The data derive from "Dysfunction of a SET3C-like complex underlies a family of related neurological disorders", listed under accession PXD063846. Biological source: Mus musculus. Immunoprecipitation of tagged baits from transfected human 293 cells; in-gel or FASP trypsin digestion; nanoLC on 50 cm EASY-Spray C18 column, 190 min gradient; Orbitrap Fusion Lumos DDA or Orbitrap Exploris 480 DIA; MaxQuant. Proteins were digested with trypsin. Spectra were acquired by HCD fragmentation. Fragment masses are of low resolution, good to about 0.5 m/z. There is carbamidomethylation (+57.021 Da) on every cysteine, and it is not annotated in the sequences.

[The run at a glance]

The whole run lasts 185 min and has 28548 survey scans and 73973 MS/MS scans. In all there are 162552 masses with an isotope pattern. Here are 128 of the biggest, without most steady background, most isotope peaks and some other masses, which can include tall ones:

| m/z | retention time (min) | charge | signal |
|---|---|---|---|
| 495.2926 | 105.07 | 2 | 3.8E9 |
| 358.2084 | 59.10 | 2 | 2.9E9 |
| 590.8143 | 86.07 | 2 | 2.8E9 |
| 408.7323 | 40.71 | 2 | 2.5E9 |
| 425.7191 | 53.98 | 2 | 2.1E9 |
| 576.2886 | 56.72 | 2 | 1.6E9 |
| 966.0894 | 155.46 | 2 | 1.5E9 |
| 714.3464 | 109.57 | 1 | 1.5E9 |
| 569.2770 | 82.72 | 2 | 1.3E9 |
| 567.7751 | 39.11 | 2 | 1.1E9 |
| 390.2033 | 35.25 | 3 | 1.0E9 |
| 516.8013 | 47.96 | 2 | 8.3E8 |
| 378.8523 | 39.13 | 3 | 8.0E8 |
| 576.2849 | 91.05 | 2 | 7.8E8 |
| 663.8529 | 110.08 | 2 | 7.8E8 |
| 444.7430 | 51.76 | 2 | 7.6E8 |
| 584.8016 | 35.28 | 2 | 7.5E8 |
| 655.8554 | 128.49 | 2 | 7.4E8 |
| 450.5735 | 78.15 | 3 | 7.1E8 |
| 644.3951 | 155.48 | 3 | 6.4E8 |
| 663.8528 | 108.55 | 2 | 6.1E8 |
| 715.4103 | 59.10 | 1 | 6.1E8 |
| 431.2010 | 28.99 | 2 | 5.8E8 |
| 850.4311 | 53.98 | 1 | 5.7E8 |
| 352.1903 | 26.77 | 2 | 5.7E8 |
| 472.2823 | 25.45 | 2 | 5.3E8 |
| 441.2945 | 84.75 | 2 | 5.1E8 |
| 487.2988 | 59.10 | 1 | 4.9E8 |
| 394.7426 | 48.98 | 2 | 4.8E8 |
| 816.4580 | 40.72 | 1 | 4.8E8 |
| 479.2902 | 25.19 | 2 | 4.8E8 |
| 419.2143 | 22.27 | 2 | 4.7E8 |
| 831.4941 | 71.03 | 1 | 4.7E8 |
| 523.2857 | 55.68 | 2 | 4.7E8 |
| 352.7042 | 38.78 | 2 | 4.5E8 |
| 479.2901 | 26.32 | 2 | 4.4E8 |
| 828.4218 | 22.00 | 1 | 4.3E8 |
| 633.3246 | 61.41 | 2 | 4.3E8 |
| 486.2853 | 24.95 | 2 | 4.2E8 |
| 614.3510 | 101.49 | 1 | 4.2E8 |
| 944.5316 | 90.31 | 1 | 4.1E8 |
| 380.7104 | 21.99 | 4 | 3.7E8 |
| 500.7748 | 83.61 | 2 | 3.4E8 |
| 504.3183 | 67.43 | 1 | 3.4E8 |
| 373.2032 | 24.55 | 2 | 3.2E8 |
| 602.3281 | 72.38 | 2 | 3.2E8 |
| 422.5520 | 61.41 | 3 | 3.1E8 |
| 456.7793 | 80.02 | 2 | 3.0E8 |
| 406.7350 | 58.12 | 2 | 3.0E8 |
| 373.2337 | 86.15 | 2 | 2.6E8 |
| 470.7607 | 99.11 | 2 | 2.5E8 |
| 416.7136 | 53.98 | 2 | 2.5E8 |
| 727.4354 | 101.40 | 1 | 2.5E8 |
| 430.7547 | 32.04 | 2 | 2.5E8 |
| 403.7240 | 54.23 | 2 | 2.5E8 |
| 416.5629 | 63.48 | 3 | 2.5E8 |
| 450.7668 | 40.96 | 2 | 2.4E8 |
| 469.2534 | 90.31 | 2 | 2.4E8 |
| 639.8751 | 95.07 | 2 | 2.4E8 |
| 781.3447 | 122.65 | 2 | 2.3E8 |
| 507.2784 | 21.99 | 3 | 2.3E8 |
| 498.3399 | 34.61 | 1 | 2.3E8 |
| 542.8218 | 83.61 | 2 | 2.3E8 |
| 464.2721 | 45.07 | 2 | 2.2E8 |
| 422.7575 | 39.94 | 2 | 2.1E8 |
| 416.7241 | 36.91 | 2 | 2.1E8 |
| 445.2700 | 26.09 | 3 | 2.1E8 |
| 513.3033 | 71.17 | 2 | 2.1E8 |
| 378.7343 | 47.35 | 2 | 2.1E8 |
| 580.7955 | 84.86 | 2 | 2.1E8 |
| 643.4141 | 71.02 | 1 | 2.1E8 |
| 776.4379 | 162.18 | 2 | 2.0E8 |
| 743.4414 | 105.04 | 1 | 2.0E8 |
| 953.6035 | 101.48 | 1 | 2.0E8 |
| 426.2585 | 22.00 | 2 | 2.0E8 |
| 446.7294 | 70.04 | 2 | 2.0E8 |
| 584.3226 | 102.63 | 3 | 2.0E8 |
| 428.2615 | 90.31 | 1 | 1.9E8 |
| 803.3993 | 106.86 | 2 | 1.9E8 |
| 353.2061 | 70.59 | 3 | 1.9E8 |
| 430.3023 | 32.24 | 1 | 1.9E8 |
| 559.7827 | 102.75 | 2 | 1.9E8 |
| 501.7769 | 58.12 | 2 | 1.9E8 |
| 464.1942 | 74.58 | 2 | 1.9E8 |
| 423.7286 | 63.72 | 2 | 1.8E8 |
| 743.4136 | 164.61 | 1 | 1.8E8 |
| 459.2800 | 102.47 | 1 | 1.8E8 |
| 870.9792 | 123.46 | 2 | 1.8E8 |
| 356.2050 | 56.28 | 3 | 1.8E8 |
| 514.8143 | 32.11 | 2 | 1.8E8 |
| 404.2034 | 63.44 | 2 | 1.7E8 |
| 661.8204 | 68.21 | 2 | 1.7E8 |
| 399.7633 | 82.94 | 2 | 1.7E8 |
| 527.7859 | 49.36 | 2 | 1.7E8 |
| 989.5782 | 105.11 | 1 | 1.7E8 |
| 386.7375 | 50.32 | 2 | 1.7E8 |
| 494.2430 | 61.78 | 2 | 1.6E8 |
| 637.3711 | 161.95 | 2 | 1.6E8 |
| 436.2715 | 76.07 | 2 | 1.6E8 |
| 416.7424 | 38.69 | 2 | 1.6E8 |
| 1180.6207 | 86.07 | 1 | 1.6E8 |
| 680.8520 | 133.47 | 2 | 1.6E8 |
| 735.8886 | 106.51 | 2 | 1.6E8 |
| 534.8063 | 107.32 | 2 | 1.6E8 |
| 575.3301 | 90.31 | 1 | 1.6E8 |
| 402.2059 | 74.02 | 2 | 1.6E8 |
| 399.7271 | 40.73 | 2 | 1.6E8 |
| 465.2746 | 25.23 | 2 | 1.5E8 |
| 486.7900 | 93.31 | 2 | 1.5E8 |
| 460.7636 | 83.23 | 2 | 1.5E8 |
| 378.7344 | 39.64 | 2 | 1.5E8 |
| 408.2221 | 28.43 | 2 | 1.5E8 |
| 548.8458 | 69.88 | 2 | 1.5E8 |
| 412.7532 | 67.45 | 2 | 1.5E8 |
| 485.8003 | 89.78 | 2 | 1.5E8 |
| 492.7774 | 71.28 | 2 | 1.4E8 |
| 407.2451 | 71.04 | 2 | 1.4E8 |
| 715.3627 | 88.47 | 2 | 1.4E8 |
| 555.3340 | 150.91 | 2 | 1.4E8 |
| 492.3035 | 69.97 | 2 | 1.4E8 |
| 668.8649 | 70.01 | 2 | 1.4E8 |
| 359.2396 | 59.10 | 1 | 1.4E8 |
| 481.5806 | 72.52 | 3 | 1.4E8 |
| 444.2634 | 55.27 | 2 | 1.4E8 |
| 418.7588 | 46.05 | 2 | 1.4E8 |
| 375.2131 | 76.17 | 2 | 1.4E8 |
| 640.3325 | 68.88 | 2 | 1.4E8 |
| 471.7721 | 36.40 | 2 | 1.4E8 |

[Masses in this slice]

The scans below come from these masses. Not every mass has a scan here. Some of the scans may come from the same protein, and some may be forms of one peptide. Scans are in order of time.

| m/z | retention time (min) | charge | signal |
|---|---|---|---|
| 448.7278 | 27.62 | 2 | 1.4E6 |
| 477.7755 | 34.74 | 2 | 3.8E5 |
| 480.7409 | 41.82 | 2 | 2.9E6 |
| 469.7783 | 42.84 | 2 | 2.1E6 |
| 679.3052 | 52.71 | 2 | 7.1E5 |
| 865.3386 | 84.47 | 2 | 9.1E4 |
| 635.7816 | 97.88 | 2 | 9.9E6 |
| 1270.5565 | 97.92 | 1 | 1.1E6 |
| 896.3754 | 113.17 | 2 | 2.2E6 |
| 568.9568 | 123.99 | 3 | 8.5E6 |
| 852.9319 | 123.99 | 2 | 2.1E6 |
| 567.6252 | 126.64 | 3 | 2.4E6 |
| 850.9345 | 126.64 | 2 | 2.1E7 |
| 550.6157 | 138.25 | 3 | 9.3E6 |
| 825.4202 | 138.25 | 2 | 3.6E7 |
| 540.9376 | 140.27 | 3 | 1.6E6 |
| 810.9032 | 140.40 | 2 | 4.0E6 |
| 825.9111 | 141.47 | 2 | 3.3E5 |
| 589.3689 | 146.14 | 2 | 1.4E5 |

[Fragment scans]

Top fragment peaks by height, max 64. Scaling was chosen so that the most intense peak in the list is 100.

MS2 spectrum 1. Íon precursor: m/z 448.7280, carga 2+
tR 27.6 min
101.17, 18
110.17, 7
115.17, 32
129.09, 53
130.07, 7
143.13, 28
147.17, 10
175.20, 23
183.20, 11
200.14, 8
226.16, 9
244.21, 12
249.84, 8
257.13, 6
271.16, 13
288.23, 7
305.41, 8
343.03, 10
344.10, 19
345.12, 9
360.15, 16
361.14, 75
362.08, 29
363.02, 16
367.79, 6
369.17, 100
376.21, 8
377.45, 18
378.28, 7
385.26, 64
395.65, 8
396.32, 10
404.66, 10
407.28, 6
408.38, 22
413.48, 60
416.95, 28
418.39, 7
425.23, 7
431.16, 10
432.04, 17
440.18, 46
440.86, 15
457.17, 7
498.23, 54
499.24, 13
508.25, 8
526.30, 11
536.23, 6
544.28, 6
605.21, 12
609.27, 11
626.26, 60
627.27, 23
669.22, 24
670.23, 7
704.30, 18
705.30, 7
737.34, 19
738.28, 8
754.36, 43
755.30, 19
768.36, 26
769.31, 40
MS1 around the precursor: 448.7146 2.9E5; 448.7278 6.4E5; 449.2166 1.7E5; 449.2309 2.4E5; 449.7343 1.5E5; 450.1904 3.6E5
Possible identities:
  AAQQHWR: 0.99
Peak assignments: 110.17 H immonium, 115.17 a2, 143.13 b2, 175.20 y1, 271.16 b3, 361.14 y2, 413.48 y6++, 440.18 parent-H2O++, 498.23 y3, 499.24 y3 isotope, 508.25 a5, 536.23 b5, 609.27 y4-NH3, 626.26 y4, 627.27 y4 isotope, 704.30 b6-H2O, 737.34 y5-NH3, 738.28 y5-NH3 isotope, 754.36 y5, 755.30 y5 isotope

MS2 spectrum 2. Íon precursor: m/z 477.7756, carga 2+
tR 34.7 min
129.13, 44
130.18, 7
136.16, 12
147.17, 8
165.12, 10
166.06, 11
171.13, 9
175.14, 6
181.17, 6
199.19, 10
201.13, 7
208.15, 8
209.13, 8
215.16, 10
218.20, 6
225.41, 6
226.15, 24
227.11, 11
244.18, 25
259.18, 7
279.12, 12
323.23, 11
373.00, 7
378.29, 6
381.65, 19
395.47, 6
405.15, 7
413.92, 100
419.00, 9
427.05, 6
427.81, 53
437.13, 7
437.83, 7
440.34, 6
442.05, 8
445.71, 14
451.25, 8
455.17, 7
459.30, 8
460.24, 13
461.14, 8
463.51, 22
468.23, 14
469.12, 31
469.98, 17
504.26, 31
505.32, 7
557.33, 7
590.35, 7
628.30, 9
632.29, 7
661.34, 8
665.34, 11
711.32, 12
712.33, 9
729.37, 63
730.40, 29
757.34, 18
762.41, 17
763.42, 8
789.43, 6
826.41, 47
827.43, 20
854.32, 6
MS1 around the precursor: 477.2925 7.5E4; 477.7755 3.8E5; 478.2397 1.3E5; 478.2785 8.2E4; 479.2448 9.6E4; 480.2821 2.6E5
Possible identities:
  KPPKPQLM(ox): 0.99
Peak assignments: 166.06 y1, 208.15 b2-H2O, 226.15 b2, 279.12 y2, 323.23 b3, 413.92 y7++, 451.25 b4, 469.12 parent-H2O++, 504.26 y4, 505.32 y4 isotope, 632.29 y5, 729.37 y6, 730.40 y6 isotope, 789.43 b7, 826.41 y7, 827.43 y7 isotope

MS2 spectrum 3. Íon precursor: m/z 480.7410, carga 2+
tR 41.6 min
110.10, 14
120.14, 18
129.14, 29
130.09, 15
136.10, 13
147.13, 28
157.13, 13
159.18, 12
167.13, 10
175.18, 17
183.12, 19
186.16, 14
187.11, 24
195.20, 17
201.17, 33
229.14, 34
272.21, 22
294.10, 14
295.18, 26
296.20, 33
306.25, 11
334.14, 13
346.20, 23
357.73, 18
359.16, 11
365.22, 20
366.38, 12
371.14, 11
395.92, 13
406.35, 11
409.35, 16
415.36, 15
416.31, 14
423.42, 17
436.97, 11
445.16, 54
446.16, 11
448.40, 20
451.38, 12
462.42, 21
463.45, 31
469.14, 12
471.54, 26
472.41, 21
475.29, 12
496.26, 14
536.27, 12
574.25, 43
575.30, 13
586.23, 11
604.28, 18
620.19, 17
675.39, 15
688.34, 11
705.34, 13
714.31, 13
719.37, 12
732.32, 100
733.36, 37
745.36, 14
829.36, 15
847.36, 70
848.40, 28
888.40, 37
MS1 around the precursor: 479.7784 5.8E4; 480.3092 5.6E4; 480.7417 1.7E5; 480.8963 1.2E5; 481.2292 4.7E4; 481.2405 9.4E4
Possible identities:
  LDGTEVNGR: 0.98
From: Serine/arginine-rich splicing factor 4 (Srsf4, Q8VE97)
Peak assignments: 175.18 y1, 201.17 a2, 229.14 b2, 346.20 y3, 445.16 y4, 446.16 y4 isotope, 574.25 y5, 575.30 y5 isotope, 675.39 y6, 714.31 y7-H2O, 732.32 y7, 733.36 y7 isotope, 829.36 y8-H2O, 847.36 y8, 848.40 y8 isotope

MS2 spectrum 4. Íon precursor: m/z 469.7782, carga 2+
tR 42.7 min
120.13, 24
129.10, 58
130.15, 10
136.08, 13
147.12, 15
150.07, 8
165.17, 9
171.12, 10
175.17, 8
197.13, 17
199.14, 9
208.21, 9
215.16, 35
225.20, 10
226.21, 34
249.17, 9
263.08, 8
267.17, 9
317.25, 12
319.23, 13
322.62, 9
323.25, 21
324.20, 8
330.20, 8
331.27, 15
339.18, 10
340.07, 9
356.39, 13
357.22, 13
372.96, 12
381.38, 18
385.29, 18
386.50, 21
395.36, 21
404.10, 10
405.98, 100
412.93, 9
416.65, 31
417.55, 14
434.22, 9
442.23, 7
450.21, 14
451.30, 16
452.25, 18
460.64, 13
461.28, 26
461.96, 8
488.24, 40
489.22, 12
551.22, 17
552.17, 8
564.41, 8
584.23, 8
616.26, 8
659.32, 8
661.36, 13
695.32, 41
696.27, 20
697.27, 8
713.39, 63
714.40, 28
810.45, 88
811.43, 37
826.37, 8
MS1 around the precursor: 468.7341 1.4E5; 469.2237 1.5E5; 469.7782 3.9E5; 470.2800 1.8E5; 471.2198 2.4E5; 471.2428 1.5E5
Relative to scan 2, the neutral mass is about 15.99 Da lighter. Shared peaks include scan 2's b2, b3 and b4. Shifted by that mass: scan 2's y1 to 150.07, y2 to 263.08, y4 to 488.24, y5 to 616.26, y6 to 713.39.
Possible identities:
  KPPKPQLM: 0.99
Peak assignments: 150.07 y1, 208.21 b2-H2O, 226.21 b2, 263.08 y2, 323.25 b3, 405.98 y7++, 434.22 b4-NH3, 451.30 b4, 460.64 parent-H2O++, 488.24 y4, 489.22 y4 isotope, 616.26 y5, 659.32 b6-NH3, 713.39 y6, 714.40 y6 isotope, 810.45 y7, 811.43 y7 isotope

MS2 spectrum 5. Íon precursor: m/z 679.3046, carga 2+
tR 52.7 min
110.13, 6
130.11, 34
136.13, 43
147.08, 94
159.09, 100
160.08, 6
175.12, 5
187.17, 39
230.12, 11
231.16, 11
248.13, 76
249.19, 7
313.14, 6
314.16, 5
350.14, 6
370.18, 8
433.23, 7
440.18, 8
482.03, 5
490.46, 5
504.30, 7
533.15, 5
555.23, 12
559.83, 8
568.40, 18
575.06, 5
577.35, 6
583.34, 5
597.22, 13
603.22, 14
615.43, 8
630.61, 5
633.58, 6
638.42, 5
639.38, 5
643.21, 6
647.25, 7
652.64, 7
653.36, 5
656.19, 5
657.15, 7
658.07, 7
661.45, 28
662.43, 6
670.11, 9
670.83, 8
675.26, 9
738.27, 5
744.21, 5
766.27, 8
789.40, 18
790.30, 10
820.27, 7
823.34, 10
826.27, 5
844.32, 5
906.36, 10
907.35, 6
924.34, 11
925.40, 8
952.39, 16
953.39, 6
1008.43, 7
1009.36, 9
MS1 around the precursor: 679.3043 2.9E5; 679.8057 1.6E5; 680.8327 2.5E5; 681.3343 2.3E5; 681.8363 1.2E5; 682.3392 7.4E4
Possible identities:
  SVYSTHNYGTTQ: 0.99
Peak assignments: 110.13 H immonium, 130.11 y1-NH3, 136.13 Y immonium, 147.08 y1, 159.09 a2, 187.17 b2, 230.12 y2-H2O, 248.13 y2, 350.14 b3, 670.11 parent-H2O++, 675.26 b6, 789.40 b7, 790.30 b7 isotope, 820.27 y7, 952.39 b8, 953.39 b8 isotope, 1008.43 y9, 1009.36 b9

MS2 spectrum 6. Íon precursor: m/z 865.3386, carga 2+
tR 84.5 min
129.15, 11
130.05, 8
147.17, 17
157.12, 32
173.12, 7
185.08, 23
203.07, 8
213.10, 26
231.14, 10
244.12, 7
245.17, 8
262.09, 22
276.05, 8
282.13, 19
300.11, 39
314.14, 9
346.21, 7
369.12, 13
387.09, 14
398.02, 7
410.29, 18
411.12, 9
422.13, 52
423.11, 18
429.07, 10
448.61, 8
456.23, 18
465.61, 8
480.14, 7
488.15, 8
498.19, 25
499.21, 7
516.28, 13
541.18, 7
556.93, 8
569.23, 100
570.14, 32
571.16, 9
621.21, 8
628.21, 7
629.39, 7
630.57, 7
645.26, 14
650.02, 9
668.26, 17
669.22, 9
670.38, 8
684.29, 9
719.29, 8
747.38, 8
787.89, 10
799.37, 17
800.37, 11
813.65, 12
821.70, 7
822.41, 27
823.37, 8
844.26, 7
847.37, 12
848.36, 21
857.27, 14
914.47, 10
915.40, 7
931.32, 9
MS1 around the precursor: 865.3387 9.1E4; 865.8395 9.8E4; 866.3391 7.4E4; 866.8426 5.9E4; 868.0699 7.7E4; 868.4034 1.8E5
Possible identities:
  SPDSEEGNDMVFCDK: 0.99
Peak assignments: 129.15 y1-H2O, 147.17 y1, 157.12 a2, 185.08 b2, 244.12 y2-H2O, 262.09 y2, 282.13 b3-H2O, 300.11 b3, 369.12 b4-H2O, 387.09 b4, 422.13 y3, 423.11 y3 isotope, 488.15 a5, 498.19 b5-H2O, 499.21 b5-H2O isotope, 516.28 b5, 569.23 y4, 570.14 y4 isotope, 628.21 b6-NH3, 645.26 b6, 668.26 y5, 669.22 y5 isotope, 684.29 b7-H2O, 799.37 y6, 800.37 y6 isotope, 914.47 y7, 915.40 y7 isotope, 931.32 b9

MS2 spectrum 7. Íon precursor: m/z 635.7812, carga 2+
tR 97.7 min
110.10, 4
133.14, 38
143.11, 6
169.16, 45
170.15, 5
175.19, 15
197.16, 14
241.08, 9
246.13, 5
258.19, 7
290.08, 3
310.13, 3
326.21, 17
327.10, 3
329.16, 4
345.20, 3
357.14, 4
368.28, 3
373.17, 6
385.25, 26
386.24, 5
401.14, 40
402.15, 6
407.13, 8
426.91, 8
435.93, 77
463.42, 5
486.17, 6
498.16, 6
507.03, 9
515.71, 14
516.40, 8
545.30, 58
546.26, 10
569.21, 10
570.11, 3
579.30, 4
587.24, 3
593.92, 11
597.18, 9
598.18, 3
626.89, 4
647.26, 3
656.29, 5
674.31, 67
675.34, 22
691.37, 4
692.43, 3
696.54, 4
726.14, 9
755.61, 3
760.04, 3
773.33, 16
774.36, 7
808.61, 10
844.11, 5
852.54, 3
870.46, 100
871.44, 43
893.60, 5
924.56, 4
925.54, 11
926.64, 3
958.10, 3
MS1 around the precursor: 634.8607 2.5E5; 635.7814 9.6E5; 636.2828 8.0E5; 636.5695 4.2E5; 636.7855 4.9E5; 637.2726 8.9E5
Possible identities:
  (pyro)-QECPVECPLR: 0.99
Peak assignments: 175.19 y1, 241.08 b2, 368.28 y3-NH3, 373.17 a3, 385.25 y3, 386.24 y3 isotope, 401.14 b3, 402.15 b3 isotope, 426.91 y7-H2O++, 435.93 y7++, 498.16 b4, 515.71 y8++, 545.30 y4, 546.26 y4 isotope, 569.21 a5, 579.30 b5-H2O, 597.18 b5, 598.18 b5 isotope, 626.89 parent-H2O++, 656.29 y5-H2O, 674.31 y5, 675.34 y5 isotope, 726.14 b6, 773.33 y6, 774.36 y6 isotope, 870.46 y7, 871.44 y7 isotope

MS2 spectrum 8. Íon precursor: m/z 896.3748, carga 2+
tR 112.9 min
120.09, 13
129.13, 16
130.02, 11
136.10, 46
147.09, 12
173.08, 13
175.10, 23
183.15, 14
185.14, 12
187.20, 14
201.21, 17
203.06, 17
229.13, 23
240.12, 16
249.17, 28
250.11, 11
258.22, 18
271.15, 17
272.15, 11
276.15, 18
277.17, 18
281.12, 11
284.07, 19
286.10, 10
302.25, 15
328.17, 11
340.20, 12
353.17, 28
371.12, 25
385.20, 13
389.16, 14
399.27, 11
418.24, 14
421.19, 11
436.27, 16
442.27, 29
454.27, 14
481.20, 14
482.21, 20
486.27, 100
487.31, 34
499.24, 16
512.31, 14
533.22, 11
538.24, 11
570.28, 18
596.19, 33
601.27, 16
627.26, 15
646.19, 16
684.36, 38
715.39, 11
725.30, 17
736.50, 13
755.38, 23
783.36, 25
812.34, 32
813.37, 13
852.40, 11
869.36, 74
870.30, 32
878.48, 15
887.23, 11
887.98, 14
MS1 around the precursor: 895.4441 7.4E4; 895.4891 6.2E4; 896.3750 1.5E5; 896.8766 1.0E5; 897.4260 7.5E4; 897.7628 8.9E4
Possible identities:
  LDVGNFSW(kyn)GSECCTR: 0.90
From: Small ribosomal subunit protein eS8 (Rps8, P62242)
Peak assignments: 120.09 F immonium, 175.10 y1, 201.21 a2, 229.13 b2, 276.15 y2, 328.17 b3, 385.20 b4, 418.24 y3-H2O, 436.27 y3, 481.20 b5-H2O, 482.21 b5-NH3, 499.24 b5, 596.19 y4, 646.19 b6, 715.39 b7-H2O, 725.30 y5, 812.34 y6, 813.37 y6 isotope, 869.36 y7, 870.30 y7 isotope

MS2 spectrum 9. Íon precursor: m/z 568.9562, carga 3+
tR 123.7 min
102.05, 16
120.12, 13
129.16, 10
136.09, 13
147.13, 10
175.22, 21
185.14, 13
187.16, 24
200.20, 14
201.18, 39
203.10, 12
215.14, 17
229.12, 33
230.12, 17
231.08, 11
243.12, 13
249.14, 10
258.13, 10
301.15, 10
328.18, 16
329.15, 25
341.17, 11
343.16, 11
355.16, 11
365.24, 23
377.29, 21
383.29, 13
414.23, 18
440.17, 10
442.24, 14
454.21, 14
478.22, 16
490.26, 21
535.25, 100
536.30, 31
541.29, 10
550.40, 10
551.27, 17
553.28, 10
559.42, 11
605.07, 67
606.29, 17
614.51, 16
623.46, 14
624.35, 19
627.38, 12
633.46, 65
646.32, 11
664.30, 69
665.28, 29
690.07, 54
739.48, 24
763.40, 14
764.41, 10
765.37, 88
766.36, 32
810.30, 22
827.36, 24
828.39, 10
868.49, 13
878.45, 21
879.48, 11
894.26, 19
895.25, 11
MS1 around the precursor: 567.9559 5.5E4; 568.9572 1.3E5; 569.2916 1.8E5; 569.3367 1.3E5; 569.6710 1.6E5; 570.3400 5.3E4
Possible identities:
  VDNIQAGELTEGIW(kyn)R: 0.90
From: FACT complex subunit SSRP1 (Ssrp1, Q08943)
Peak assignments: 175.22 y1, 187.16 a2, 215.14 b2, 301.15 a3, 329.15 b3, 365.24 y2, 383.29 y6++, 414.23 b8++ or a4, 442.24 b4, 478.22 y3, 535.25 y4, 536.30 y4 isotope, 553.28 b5-NH3, 614.51 b12++, 646.32 y5-H2O, 664.30 y5, 665.28 y5 isotope, 765.37 y6, 766.36 y6 isotope, 827.36 b8, 828.39 b8 isotope, 878.45 y7, 879.48 y7 isotope

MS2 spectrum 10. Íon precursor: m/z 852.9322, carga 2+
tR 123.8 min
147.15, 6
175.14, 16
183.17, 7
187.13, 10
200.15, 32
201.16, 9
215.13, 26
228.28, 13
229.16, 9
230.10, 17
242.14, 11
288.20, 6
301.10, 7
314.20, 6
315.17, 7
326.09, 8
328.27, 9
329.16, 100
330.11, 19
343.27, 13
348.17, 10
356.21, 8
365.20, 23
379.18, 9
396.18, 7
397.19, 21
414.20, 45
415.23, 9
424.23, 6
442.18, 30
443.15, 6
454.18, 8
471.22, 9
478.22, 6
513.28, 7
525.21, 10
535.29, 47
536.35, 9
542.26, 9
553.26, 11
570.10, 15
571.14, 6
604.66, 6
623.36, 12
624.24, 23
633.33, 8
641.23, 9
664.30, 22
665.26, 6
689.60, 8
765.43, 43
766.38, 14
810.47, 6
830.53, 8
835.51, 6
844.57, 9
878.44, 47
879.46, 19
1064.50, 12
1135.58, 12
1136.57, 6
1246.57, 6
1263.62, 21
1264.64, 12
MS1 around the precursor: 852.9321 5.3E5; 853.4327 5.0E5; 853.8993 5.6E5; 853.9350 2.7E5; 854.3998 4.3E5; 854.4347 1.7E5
The same neutral mass as scan 9, at another charge and at about the same time. The peaks in common include scan 9's b4, y1, y2, y3, y4, y5, y6 and y7.
Possible identities:
  VDNIQAGELTEGIW(kyn)R: 0.90
From: FACT complex subunit SSRP1 (Ssrp1, Q08943)
Peak assignments: 175.14 y1, 187.13 a2, 215.13 b2, 301.10 a3, 329.16 b3, 348.17 y2-NH3, 365.20 y2, 414.20 a4, 424.23 b4-H2O, 442.18 b4, 443.15 b4 isotope, 478.22 y3, 535.29 y4, 536.35 y4 isotope, 542.26 a5, 553.26 b5-NH3, 623.36 b6-H2O or y11-H2O++, 624.24 b6-NH3, 641.23 b6, 664.30 y5, 665.26 y5 isotope, 765.43 y6, 766.38 y6 isotope, 810.47 b8-NH3, 878.44 y7, 879.46 y7 isotope, 1064.50 y9, 1135.58 y10, 1136.57 y10 isotope, 1246.57 y11-NH3, 1263.62 y11, 1264.64 y11 isotope

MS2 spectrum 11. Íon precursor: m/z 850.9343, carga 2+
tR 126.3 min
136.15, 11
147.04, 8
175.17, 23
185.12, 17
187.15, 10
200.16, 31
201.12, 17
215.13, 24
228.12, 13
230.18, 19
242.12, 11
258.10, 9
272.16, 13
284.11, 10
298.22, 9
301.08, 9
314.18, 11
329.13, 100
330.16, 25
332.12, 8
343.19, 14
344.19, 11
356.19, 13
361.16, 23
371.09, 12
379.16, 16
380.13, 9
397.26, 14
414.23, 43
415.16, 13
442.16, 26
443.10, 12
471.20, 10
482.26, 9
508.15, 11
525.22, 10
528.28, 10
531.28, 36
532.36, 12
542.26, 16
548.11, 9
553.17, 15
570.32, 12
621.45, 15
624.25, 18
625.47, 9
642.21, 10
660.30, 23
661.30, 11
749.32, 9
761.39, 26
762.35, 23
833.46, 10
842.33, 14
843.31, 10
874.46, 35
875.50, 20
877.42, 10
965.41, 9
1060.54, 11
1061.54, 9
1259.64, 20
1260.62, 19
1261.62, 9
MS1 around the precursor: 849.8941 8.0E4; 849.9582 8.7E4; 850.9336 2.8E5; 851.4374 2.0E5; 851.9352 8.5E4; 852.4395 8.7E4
Relative to scan 9, this peptide measures about 3.99 Da lighter. Shared peaks include scan 9's b2, b3, b4 and y1. Shifted by that mass: scan 9's y2 to 361.16, y4 to 531.28, y5 to 660.30, y6 to 761.39, y7 to 874.46.
Possible identities:
  VDNIQAGELTEGIWR: 0.99
From: FACT complex subunit SSRP1 (Ssrp1, Q08943)
Peak assignments: 175.17 y1, 187.15 a2, 215.13 b2, 301.08 a3, 329.13 b3, 343.19 y2-H2O, 361.16 y2, 414.23 a4, 442.16 b4, 531.28 y4, 532.36 y4 isotope, 542.26 a5, 553.17 b5-NH3, 570.32 b5, 624.25 b6-NH3, 660.30 y5, 661.30 y5 isotope, 761.39 y6, 874.46 y7, 875.50 y7 isotope, 1060.54 y9, 1061.54 y9 isotope, 1259.64 y11, 1260.62 y11 isotope

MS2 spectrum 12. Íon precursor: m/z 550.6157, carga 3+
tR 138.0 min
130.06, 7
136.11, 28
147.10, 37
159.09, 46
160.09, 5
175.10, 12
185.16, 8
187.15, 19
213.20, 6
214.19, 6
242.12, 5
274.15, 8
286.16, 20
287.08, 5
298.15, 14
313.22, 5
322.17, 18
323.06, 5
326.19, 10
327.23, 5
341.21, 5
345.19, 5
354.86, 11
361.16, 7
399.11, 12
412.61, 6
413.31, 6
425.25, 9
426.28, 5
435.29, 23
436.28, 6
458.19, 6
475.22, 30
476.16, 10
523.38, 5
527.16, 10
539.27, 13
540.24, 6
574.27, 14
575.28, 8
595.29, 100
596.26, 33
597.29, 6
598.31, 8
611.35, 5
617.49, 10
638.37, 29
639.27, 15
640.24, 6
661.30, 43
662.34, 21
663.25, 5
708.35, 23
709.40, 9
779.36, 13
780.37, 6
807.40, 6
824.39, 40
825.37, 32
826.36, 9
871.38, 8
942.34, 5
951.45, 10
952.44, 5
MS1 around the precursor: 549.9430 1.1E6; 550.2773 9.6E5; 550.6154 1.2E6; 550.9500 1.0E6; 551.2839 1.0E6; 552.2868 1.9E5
Possible identities:
  ADVIQATGDAICIFR: 0.99
From: FACT complex subunit SSRP1 (Ssrp1, Q08943)
Peak assignments: 159.09 a2, 175.10 y1, 187.15 b2, 286.16 b3, 298.15 y4++, 322.17 y2, 341.21 b7-H2O++, 354.86 y5++, 399.11 b4, 435.29 y3, 527.16 b5 or y9++, 595.29 y4, 596.26 y4 isotope, 598.31 b6, 617.49 y11-H2O++, 708.35 y5, 709.40 y5 isotope, 779.36 y6, 780.37 y6 isotope, 871.38 b9, 942.34 b10, 951.45 y8, 952.44 y8 isotope

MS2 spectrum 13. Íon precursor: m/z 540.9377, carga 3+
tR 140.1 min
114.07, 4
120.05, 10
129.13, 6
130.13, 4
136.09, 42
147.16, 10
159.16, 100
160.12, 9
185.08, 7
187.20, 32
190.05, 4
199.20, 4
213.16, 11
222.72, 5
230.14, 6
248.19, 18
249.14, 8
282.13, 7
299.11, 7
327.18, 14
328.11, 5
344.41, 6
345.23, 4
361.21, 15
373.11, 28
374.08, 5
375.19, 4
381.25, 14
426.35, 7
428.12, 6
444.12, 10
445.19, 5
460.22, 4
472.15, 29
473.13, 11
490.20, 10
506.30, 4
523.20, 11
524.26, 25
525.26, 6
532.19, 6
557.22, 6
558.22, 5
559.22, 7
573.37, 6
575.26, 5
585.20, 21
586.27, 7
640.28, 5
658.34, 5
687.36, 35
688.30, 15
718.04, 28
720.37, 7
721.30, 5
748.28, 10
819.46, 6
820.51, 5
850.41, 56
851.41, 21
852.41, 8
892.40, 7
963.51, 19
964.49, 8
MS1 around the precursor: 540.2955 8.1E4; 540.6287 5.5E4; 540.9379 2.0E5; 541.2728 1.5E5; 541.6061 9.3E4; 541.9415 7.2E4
Possible identities:
  SVPDCVLYYYLTK: 0.99
Peak assignments: 129.13 y1-H2O, 136.09 Y immonium, 147.16 y1, 159.16 a2, 187.20 b2, 230.14 y2-H2O, 248.19 y2, 361.21 y3, 381.25 b4-H2O, 506.30 y4-H2O, 524.26 y4, 525.26 y4 isotope, 559.22 b5, 640.28 b6-H2O, 658.34 b6, 687.36 y5, 688.30 y5 isotope, 718.04 y11++, 850.41 y6, 851.41 y6 isotope, 963.51 y7, 964.49 y7 isotope

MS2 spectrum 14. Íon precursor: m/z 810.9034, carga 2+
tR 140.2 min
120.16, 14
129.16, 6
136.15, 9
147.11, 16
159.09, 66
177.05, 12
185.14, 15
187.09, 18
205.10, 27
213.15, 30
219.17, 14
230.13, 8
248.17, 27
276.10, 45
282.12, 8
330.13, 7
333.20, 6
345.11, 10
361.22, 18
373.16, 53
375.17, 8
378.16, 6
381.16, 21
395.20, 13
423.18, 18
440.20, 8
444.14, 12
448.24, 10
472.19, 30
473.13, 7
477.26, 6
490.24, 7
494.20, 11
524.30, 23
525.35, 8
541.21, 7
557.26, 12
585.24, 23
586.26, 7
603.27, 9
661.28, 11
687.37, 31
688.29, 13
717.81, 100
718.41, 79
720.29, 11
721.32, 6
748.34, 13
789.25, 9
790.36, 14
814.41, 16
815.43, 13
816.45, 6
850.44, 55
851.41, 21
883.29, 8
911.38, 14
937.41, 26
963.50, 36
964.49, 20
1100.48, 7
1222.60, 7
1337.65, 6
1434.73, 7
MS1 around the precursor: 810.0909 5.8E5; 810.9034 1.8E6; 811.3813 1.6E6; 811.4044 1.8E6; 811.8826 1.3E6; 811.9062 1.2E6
Same neutral mass as scan 13, in a different charge state and at about the same time. The peaks in common include scan 13's y1, y2, y3, y4, y5, y6, y7 and y11++.
Possible identities:
  SVPDCVLYYYLTK: 0.99
Peak assignments: 129.16 y1-H2O, 136.15 Y immonium, 147.11 y1, 159.09 a2, 187.09 b2, 230.13 y2-H2O, 248.17 y2, 361.22 y3, 381.16 b4-H2O, 524.30 y4, 525.35 y4 isotope, 541.21 b5-H2O, 687.37 y5, 688.29 y5 isotope, 717.81 y11++, 850.44 y6, 851.41 y6 isotope, 963.50 y7, 964.49 y7 isotope, 1222.60 y9, 1337.65 y10, 1434.73 y11

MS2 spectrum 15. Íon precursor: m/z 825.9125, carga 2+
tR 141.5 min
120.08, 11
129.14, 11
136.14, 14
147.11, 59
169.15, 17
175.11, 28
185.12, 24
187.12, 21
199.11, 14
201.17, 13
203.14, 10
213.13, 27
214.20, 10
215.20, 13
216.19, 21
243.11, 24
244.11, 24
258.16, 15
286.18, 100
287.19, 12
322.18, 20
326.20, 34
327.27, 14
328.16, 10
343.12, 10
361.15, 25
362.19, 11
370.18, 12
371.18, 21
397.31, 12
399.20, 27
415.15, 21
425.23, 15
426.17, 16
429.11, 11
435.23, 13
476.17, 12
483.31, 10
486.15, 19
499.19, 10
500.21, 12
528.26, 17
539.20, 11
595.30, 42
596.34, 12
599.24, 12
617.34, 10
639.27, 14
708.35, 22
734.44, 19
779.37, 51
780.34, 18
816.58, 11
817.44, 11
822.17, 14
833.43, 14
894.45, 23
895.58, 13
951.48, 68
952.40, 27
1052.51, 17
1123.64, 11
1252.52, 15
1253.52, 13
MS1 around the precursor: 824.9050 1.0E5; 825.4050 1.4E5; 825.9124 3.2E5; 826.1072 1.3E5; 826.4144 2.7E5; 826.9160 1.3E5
Against scan 12, the neutral mass is about 0.99 Da heavier. Recurring here: scan 12's b4, y1, y2, y3, y4, y5, y6 and y8.
Possible identities:
  ADVIQ(deam)ATGDAICIFR: 0.99
From: FACT complex subunit SSRP1 (Ssrp1, Q08943)
Peak assignments: 120.08 F immonium, 169.15 b2-H2O, 175.11 y1, 187.12 b2, 258.16 a3, 286.18 b3, 322.18 y2, 371.18 a4, 399.20 b4, 435.23 y3, 500.21 a5, 528.26 b5, 595.30 y4, 596.34 y4 isotope, 599.24 b6, 708.35 y5, 779.37 y6, 780.34 y6 isotope, 894.45 y7, 895.58 y7 isotope, 951.48 y8, 952.40 y8 isotope, 1052.51 y9, 1123.64 y10, 1252.52 y11, 1253.52 y11 isotope

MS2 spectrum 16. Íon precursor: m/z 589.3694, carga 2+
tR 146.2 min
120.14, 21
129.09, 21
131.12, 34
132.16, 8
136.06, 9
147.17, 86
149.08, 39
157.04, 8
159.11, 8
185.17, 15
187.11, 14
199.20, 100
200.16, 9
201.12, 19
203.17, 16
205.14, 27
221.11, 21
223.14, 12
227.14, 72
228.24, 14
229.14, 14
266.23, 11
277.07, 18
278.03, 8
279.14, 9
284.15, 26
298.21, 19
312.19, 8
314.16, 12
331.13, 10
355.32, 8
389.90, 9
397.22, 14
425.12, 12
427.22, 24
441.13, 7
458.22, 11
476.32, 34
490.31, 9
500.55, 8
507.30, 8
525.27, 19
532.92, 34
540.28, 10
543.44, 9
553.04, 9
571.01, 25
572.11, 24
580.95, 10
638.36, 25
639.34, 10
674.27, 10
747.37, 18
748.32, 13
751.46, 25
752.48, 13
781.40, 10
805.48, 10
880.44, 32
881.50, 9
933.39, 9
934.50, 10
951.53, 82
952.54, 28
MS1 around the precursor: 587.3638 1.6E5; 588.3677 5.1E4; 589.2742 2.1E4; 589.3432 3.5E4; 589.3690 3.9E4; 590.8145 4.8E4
Possible identities:
  ILAELLQIHK: 0.99
Peak assignments: 129.09 y1-H2O, 147.17 y1, 199.20 a2, 227.14 b2, 266.23 y2-H2O, 284.15 y2, 298.21 b3, 397.22 y3, 427.22 b4, 441.13 y7++, 476.32 y8++, 507.30 y4-H2O, 525.27 y4, 532.92 y9++, 540.28 b5, 638.36 y5, 639.34 y5 isotope, 751.46 y6, 752.48 y6 isotope, 781.40 b7, 880.44 y7, 881.50 y7 isotope, 934.50 y8-NH3, 951.53 y8, 952.54 y8 isotope

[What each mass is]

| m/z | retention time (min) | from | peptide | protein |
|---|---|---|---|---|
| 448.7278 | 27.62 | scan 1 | AAQQHWR | - |
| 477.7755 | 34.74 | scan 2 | KPPKPQLM(ox) | - |
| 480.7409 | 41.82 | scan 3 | LDGTEVNGR | Srsf4 |
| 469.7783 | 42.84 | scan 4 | KPPKPQLM | - |
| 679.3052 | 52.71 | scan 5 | SVYSTHNYGTTQ | - |
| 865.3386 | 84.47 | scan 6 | SPDSEEGNDMVFCDK | - |
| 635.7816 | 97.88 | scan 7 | (pyro)-QECPVECPLR | - |
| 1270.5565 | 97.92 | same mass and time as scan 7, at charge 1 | (pyro)-QECPVECPLR | - |
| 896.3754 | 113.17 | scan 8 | LDVGNFSW(kyn)GSECCTR | Rps8 |
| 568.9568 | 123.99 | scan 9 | VDNIQAGELTEGIW(kyn)R | Ssrp1 |
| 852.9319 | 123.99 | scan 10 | VDNIQAGELTEGIW(kyn)R | Ssrp1 |
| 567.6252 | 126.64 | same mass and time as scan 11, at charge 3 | VDNIQAGELTEGIWR | Ssrp1 |
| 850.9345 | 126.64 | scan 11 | VDNIQAGELTEGIWR | Ssrp1 |
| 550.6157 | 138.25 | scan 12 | ADVIQATGDAICIFR | Ssrp1 |
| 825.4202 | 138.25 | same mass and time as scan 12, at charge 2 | ADVIQATGDAICIFR | Ssrp1 |
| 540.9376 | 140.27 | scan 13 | SVPDCVLYYYLTK | - |
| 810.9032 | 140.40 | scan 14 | SVPDCVLYYYLTK | - |
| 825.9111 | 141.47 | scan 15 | ADVIQ(deam)ATGDAICIFR | Ssrp1 |
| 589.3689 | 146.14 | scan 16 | ILAELLQIHK | - |

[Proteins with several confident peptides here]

- Scans 9, 10, 11, 12 and 15: 2 peptides of FACT complex subunit SSRP1 (Ssrp1, Q08943). These scans cover residues 40-54 and 189-203 of its 708 residues.